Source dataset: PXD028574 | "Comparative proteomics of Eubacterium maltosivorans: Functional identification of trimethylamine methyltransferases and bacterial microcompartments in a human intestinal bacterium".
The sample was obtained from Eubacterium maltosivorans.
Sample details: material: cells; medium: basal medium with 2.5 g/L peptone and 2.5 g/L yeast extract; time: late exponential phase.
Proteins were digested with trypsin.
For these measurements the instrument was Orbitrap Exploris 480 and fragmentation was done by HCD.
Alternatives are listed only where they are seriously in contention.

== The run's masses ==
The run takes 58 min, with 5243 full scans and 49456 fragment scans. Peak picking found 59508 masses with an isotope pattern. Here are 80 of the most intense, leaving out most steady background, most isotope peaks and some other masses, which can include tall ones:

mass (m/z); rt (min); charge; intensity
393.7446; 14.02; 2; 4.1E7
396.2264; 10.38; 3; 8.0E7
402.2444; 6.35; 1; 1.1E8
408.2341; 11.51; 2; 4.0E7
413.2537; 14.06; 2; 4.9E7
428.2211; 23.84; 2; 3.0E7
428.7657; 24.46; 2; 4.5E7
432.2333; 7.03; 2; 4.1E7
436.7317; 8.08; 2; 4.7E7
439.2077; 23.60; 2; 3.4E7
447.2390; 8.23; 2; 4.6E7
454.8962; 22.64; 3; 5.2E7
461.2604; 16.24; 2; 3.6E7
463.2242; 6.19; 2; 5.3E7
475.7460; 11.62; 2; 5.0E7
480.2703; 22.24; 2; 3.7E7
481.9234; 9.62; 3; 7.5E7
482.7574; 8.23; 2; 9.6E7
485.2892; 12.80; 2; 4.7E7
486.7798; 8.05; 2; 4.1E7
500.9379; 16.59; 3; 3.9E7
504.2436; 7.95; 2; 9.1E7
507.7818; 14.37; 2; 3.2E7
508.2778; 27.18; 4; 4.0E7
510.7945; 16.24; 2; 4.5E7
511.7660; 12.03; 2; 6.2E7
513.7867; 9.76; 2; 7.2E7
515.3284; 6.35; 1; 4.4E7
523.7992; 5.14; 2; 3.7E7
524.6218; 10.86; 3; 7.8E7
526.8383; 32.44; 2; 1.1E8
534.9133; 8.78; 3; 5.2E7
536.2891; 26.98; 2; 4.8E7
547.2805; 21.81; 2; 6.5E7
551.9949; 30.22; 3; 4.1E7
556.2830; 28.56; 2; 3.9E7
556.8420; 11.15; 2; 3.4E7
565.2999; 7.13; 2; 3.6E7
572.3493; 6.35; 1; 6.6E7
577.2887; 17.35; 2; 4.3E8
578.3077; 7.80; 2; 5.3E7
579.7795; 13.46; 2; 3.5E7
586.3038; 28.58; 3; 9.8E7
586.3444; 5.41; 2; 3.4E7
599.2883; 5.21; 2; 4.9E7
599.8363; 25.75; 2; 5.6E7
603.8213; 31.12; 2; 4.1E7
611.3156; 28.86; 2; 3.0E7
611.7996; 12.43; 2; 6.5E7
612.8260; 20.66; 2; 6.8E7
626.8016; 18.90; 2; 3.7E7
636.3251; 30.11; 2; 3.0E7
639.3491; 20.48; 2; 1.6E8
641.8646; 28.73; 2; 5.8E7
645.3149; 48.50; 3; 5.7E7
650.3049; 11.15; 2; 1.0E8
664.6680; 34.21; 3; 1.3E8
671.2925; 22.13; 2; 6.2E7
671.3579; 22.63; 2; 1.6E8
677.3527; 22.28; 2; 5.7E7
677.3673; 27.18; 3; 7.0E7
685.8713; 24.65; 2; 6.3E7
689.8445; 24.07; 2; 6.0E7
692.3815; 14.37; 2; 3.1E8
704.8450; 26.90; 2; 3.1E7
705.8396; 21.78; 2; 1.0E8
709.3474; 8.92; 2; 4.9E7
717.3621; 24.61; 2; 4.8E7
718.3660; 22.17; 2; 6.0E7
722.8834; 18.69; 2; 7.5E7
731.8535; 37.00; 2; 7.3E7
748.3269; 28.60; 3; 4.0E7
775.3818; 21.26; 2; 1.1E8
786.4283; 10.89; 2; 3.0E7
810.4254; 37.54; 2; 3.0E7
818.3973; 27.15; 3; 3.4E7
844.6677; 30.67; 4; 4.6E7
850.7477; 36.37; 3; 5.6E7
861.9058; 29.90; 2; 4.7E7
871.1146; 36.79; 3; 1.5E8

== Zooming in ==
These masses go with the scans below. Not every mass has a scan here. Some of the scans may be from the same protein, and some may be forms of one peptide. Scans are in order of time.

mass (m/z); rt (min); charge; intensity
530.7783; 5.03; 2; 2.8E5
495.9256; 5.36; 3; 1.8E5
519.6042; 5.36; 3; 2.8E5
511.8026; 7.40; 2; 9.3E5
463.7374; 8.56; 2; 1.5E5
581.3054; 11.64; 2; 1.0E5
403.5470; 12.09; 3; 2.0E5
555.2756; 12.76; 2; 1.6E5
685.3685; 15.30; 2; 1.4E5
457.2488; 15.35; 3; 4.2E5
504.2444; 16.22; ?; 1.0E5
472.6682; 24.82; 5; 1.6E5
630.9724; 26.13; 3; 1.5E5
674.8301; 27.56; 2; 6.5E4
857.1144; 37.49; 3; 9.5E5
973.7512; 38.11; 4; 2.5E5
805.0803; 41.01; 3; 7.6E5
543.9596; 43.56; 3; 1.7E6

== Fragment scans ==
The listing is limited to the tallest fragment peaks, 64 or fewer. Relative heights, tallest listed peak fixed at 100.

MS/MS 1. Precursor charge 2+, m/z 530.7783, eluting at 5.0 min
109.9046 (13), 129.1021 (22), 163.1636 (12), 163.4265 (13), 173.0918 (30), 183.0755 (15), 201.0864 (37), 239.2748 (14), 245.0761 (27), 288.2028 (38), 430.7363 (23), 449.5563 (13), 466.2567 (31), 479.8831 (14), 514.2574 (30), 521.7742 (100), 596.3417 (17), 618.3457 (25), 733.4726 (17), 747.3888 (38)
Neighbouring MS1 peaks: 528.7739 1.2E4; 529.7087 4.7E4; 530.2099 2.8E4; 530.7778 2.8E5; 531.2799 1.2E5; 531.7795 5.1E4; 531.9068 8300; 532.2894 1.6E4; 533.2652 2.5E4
Fragment assignments: 618.3457 -> y5 | 747.3888 -> y6 +E | 430.7363 -> y7++ +I | 466.2567 -> y8++ +A | 201.0864 -> b2 +EA | 245.0761 -> y2-H2O | 183.0755 -> b2-H2O | 173.0918 -> a2 | 521.7742 -> precursor-H2O++
Top hit: EAIEKKVED (very strong, 99%)
Protein: UDP-N-acetylglucosamine 1-carboxyvinyltransferase (murA, A0A4P9CA44)

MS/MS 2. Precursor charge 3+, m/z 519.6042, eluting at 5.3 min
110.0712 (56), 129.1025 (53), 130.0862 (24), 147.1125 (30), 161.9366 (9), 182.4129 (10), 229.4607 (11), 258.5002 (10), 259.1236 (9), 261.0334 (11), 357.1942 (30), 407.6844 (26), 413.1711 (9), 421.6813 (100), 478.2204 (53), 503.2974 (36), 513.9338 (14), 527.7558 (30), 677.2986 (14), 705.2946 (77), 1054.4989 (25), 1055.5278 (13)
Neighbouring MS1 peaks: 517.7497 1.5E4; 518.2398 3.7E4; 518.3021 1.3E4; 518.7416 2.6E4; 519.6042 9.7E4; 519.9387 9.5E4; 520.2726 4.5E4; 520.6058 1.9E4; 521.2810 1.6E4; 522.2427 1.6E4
Fragment assignments: 147.1125 -> y1 +K | 503.2974 -> y4 +PMK | 705.2946 -> b6 | 421.6813 -> b7++ +H | 478.2204 -> b8++ +L | 1054.4989 -> b9 +V | 527.7558 -> b9++ | 129.1025 -> y1-H2O | 130.0862 -> y1-NH3 | 413.1711 -> b7-NH3++ | 677.2986 -> a6 | 513.9338 -> precursor-NH3+++ | 357.1942 -> int. PMK | 110.0712 -> imm H
Top hit: RC[+71.0371]ESSAHLVPMKK (very weak, 35%)
Protein: 4Fe-4S dicluster domain-containing protein (CPZ25_006590, A0A4P9C6H4), if the peptide is right

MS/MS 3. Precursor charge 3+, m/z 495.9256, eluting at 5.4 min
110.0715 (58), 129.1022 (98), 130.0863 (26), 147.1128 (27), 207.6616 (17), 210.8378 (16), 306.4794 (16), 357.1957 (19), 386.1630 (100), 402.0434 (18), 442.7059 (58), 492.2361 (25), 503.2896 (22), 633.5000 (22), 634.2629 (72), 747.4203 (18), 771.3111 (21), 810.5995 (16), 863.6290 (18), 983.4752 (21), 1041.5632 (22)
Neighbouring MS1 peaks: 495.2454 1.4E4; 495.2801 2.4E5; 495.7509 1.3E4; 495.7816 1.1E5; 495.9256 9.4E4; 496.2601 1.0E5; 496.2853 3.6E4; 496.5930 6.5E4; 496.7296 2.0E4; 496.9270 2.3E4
Fragment assignments: 147.1128 -> y1 +K | 634.2629 -> b6 | 771.3111 -> b7 +H | 386.1630 -> b7++ | 442.7059 -> b8++ +L | 983.4752 -> b9 +V | 492.2361 -> b9++ | 129.1022 -> y1-H2O | 130.0863 -> y1-NH3 | 357.1957 -> int. PMK | 110.0715 -> imm H
Top hit: RCESSAHLVPMKK (strong, 90%)
Protein: 4Fe-4S dicluster domain-containing protein (CPZ25_006590, A0A4P9C6H4)

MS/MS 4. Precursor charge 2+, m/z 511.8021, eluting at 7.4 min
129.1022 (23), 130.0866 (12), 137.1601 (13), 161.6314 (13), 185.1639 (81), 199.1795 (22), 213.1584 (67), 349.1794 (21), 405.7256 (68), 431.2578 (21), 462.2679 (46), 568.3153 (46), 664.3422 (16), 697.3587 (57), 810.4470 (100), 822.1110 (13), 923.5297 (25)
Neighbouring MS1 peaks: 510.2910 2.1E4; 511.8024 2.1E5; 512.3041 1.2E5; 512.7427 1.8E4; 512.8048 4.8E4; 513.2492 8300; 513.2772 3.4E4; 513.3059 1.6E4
Fragment assignments: 431.2578 -> y4 | 568.3153 -> y5 +H | 697.3587 -> y6 +E | 349.1794 -> y6++ | 810.4470 -> y7 +I | 405.7256 -> y7++ | 923.5297 -> y8 +L | 462.2679 -> y8++ | 213.1584 -> b2 +VL | 129.1022 -> y1-H2O | 130.0866 -> y1-NH3 | 185.1639 -> a2
Top hit: VLIEHGQVK (very strong, 99%)
Protein: UDP-N-acetylglucosamine 1-carboxyvinyltransferase (murA, A0A4P9CA44)

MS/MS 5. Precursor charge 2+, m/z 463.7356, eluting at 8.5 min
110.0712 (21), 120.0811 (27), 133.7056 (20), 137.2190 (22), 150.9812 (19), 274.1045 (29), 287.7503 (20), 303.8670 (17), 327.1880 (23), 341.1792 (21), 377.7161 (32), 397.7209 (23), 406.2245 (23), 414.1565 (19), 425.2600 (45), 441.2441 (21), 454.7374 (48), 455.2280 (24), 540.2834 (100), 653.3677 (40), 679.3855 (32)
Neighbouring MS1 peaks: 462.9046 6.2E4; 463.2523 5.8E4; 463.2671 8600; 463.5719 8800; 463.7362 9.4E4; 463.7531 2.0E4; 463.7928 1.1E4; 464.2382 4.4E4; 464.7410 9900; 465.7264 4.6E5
Fragment assignments: -
Top hit: not identified

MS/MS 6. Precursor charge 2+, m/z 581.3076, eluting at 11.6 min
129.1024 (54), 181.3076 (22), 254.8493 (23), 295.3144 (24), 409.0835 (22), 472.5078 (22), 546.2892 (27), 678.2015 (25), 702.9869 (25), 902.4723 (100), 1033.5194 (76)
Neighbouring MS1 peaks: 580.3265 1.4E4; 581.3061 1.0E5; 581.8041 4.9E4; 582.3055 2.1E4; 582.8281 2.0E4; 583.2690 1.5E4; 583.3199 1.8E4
Fragment assignments: 546.2892 -> y5 | 902.4723 -> y9 | 1033.5194 -> y10 +M
Top hit: KMGADISINGR (strong, 90%)
Protein: UDP-N-acetylglucosamine 1-carboxyvinyltransferase (murA, A0A4P9CA44)

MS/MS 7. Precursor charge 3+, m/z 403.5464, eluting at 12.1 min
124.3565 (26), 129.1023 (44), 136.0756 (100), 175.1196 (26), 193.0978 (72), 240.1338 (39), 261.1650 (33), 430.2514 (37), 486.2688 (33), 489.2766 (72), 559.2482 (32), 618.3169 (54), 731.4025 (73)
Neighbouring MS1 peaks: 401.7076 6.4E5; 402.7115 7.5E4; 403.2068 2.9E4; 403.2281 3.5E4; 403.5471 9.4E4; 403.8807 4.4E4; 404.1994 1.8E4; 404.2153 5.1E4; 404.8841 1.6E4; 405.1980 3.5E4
Fragment assignments: 175.1196 -> y1 +R | 489.2766 -> y4 +SNI | 618.3169 -> y5 +E | 731.4025 -> y6 +L | 430.2514 -> y7++ +K | 193.0978 -> a2 | 136.0756 -> imm Y
Top hit: GYEKLESNIR (very strong, 99%)
Protein: UDP-N-acetylglucosamine 1-carboxyvinyltransferase (murA, A0A4P9CA44)

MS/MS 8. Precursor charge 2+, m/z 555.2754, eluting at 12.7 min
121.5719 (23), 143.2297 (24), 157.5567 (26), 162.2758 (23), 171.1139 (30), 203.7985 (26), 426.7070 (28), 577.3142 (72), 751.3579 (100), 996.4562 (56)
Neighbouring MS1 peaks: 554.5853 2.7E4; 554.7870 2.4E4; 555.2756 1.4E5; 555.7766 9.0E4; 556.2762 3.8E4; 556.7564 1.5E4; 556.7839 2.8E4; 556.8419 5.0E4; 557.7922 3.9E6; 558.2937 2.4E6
Fragment assignments: 577.3142 -> y5 | 751.3579 -> y6 +C[+71.0371] | 426.7070 -> y7++ +T | 996.4562 -> y9 +GS | 171.1139 -> b2 +LG
Top hit: LGSTC[+71.0371]TGMIR (strong, 90%)
Protein: 4Fe-4S dicluster domain-containing protein (CPZ25_006590, A0A4P9C6H4)

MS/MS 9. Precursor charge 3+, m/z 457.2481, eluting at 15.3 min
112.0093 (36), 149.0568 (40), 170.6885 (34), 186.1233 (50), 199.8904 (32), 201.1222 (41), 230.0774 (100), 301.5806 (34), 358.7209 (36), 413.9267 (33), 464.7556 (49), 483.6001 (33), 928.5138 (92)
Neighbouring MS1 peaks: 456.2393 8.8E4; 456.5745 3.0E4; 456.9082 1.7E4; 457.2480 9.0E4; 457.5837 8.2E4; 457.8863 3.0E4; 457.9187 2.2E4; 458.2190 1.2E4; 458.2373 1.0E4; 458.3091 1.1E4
Fragment assignments: 358.7209 -> y6++ | 928.5138 -> y8 +PD | 464.7556 -> y8++ | 201.1222 -> a2
Top hit: IDNVPDIKDVNK (weak, 60%)
Protein: UDP-N-acetylglucosamine 1-carboxyvinyltransferase (murA, A0A4P9CA44), if the peptide is right

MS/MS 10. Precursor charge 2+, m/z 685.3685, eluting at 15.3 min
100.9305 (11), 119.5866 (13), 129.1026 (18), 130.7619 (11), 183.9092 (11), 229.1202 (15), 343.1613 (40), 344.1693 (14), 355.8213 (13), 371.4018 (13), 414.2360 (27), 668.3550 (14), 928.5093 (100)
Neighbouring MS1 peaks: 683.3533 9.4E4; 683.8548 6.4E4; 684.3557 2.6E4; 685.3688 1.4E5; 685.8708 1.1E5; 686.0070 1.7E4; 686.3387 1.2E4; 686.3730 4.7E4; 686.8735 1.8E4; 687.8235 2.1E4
Fragment assignments: 928.5093 -> y8 | 229.1202 -> b2 +ID | 343.1613 -> b3 +N | 129.1026 -> y1-H2O
Top hit: IDNVPDIKDVNK (strong, 90%)
Protein: UDP-N-acetylglucosamine 1-carboxyvinyltransferase (murA, A0A4P9CA44)

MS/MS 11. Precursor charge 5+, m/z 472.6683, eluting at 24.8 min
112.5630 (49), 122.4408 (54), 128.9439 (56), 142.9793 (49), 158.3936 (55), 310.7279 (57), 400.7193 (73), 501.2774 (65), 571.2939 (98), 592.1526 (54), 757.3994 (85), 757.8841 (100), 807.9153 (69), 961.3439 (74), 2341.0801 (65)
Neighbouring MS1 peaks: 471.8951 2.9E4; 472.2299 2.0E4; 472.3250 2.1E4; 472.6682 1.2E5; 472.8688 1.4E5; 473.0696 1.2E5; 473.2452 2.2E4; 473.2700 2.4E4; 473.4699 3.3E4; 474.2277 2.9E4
Fragment assignments: 501.2774 -> y4 | 757.3994 -> y12++ | 807.9153 -> y13++ +T | 571.2939 -> y14+++ +P
Top hit: IVKPPIPTDIDYHLQKPTQR (weak, 60%)
Protein: Aminoglycoside 6-adenylyltransferase AadE (ant(6), A0A4V1GMC1), if the peptide is right

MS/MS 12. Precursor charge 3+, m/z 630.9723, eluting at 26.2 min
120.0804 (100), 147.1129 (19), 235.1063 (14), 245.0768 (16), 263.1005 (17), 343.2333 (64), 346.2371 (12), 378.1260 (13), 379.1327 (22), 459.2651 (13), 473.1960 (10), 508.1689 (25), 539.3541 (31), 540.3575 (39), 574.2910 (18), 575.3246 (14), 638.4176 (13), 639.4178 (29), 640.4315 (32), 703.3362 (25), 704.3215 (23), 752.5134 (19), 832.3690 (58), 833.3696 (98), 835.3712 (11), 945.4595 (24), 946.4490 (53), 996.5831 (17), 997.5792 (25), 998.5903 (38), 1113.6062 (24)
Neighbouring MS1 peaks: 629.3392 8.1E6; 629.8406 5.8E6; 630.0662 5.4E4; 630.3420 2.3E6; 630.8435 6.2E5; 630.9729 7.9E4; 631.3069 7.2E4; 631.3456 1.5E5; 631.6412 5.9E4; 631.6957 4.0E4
Fragment assignments: 459.2651 -> y4 | 574.2910 -> y5 +D | 703.3362 -> y6 +E | 832.3690 -> y7 +E | 945.4595 -> y8 +I | 704.3215 -> b6 | 833.3696 -> b7 +E | 946.4490 -> b8 +I
Top hit: MREMGVEIIEEDNGIR (strong, 90%)
Protein: UDP-N-acetylglucosamine 1-carboxyvinyltransferase (murA, A0A4P9CA44)

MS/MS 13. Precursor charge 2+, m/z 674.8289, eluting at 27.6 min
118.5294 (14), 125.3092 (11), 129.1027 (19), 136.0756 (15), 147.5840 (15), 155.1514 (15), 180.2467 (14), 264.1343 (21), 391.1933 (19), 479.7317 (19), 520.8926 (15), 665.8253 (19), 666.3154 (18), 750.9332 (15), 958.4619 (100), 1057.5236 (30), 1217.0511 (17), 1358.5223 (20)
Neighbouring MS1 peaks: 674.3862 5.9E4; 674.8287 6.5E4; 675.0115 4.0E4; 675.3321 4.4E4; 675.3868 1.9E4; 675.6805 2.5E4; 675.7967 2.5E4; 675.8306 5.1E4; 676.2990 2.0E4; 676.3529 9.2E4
Fragment assignments: 958.4619 -> y7 | 479.7317 -> y7++ | 1057.5236 -> y8 +V | 391.1933 -> b3 +QYV | 264.1343 -> a2 | 665.8253 -> precursor-H2O++ | 666.3154 -> precursor-NH3++ | 136.0756 -> imm Y
Top hit: QYVPEELWER (weak, 60%)
Protein: Aminoglycoside 6-adenylyltransferase AadE (ant(6), A0A4V1GMC1), if the peptide is right

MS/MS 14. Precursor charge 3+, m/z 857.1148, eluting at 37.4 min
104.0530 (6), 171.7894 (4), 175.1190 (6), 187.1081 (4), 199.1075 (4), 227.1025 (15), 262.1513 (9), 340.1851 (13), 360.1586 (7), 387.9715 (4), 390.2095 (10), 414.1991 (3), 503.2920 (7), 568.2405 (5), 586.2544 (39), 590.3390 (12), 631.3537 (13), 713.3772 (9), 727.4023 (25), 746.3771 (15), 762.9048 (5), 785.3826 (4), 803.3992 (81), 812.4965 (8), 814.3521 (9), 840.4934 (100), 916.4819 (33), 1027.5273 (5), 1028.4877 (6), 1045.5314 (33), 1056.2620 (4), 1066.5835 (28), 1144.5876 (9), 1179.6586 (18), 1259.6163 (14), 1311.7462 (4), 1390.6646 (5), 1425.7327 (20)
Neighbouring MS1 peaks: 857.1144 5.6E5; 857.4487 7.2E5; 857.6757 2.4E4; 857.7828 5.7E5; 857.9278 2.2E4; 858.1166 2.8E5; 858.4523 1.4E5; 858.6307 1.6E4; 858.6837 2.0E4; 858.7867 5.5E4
Fragment assignments: 175.1190 -> y1 +R | 262.1513 -> y2 +S | 390.2095 -> y3 +Q | 503.2920 -> y4 +I | 631.3537 -> y5 +Q | 746.3771 -> y6 +D | 803.3992 -> y7 +G | 916.4819 -> y8 +I | 1045.5314 -> y9 +E | 1144.5876 -> y10 +V | 1259.6163 -> y11 +D | 1390.6646 -> y12 +M | 727.4023 -> b6 | 840.4934 -> b7 +I | 1066.5835 -> b9 +PE | 1179.6586 -> b10 +L | 590.3390 -> b10++ | 1425.7327 -> b12 +MD | 713.3772 -> b12++ | 762.9048 -> b13++ +V | 785.3826 -> y7-H2O | 1027.5273 -> y9-H2O | 1028.4877 -> y9-NH3 | 812.4965 -> a7 | 199.1075 -> int. PE-CO | 227.1025 -> int. PE | 340.1851 -> int. EIP | 360.1586 -> int. LMD | 414.1991 -> int. IGDQ | 586.2544 -> int. PELMD | 104.0530 -> imm M
Top hit: RVLQTEIPELMDVEIGDQIQSR (very strong, 99%)
Protein: 4Fe-4S dicluster domain-containing protein (CPZ25_006590, A0A4P9C6H4)

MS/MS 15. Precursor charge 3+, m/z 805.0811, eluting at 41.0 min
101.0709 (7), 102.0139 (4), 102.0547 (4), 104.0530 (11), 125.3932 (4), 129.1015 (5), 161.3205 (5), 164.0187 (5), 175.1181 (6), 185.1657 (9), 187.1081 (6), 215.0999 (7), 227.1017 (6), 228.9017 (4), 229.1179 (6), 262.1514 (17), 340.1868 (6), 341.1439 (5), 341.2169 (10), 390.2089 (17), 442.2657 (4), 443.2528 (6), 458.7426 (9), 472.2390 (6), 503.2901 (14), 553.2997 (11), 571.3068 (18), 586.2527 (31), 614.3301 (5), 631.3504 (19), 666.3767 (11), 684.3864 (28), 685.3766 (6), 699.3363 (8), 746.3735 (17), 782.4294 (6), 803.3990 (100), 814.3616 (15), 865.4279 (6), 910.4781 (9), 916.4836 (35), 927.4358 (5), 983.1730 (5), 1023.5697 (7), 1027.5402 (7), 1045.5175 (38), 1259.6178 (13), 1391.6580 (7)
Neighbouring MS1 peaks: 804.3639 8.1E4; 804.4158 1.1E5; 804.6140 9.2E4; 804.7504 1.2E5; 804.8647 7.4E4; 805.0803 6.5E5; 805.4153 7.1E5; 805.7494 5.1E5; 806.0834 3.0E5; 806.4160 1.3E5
Relative to scan 14, the neutral mass is about 156.10 Da lighter. The peaks in common include scan 14's y3, y4, y5, y6, y7, y8, y9 and y11. Shifted by that mass: scan 14's b6 to 571.3068 (b5 here), b7 to 684.3864 (b6 here), b9 to 910.4781 (b8 here), b10 to 1023.5697 (b9 here).
Fragment assignments: 175.1181 -> y1 +R | 262.1514 -> y2 +S | 390.2089 -> y3 +Q | 503.2901 -> y4 +I | 631.3504 -> y5 +Q | 746.3735 -> y6 +D | 803.3990 -> y7 +G | 916.4836 -> y8 +I | 458.7426 -> y8++ | 1045.5175 -> y9 +E | 1259.6178 -> y11 +DV | 865.4279 -> y15++ | 341.2169 -> b3 +VLQ | 442.2657 -> b4 +T | 571.3068 -> b5 +E | 684.3864 -> b6 +I | 910.4781 -> b8 +PE | 1023.5697 -> b9 +L | 614.3301 -> y5-NH3 | 553.2997 -> b5-H2O | 666.3767 -> b6-H2O | 185.1657 -> a2 | 187.1081 -> int. DV-CO | 215.0999 -> int. DV | 227.1017 -> int. PE | 229.1179 -> int. VE | 340.1868 -> int. EIP | 472.2390 -> int. LQTE | 586.2527 -> int. PELMD | 101.0709 -> imm Q | 102.0547 -> imm E | 104.0530 -> imm M
Top hit: VLQTEIPELMDVEIGDQIQSR (very strong, 99%)
Protein: 4Fe-4S dicluster domain-containing protein (CPZ25_006590, A0A4P9C6H4)

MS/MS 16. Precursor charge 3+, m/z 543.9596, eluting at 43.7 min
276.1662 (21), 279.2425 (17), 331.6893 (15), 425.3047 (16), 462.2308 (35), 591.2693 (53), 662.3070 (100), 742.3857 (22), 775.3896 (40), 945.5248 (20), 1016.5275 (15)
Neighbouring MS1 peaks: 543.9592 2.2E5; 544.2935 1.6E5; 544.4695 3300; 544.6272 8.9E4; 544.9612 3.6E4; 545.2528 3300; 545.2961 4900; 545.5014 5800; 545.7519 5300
Fragment assignments: 276.1662 -> y2 +TR | 462.2308 -> y4 +GE | 591.2693 -> y5 +E | 662.3070 -> y6 +A | 775.3896 -> y7 +I | 1016.5275 -> y10 +AGL | 742.3857 -> b9
Top hit: AGAAMVIAGLIAEGETR (strong, 90%)
Protein: UDP-N-acetylglucosamine 1-carboxyvinyltransferase (murA, A0A4P9CA44)

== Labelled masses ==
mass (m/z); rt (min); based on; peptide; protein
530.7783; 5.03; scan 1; EAIEKKVED; murA
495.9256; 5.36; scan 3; RCESSAHLVPMKK; 4Fe-4S dicluster domain-containing protein (A0A4P9C6H4)
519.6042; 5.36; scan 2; RC[+71.0371]ESSAHLVPMKK (only a guess); 4Fe-4S dicluster domain-containing protein (A0A4P9C6H4), if the peptide is right
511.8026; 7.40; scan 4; VLIEHGQVK; murA
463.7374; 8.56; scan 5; not assigned; -
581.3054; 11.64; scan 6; KMGADISINGR; murA
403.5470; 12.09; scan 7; GYEKLESNIR; murA
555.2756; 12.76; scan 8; LGSTC[+71.0371]TGMIR; 4Fe-4S dicluster domain-containing protein (A0A4P9C6H4)
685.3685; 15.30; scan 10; IDNVPDIKDVNK; murA
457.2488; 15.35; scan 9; IDNVPDIKDVNK (uncertain); murA, if the peptide is right
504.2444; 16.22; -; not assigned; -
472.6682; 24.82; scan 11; IVKPPIPTDIDYHLQKPTQR (uncertain); ant(6), if the peptide is right
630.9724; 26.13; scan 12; MREMGVEIIEEDNGIR; murA
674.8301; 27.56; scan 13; QYVPEELWER (uncertain); ant(6), if the peptide is right
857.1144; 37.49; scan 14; RVLQTEIPELMDVEIGDQIQSR; 4Fe-4S dicluster domain-containing protein (A0A4P9C6H4)
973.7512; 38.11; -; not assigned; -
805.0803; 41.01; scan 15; VLQTEIPELMDVEIGDQIQSR; 4Fe-4S dicluster domain-containing protein (A0A4P9C6H4)
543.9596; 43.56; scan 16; AGAAMVIAGLIAEGETR; murA

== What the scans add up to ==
- Scans 1, 4, 6, 7, 10, 12 and 16: 7 peptides of UDP-N-acetylglucosamine 1-carboxyvinyltransferase (murA, A0A4P9CA44). These scans cover residues 41-52, 139-147, 268-283, 341-351, 373-389, 399-408 and 417-425 of its 425 residues. Scan 9 may belong here too.
- Scans 3, 8, 14 and 15: 4 peptides of 4Fe-4S dicluster domain-containing protein (CPZ25_006590, A0A4P9C6H4). These scans cover residues 1096-1140 of its 1168 residues. Scan 2 may belong here too.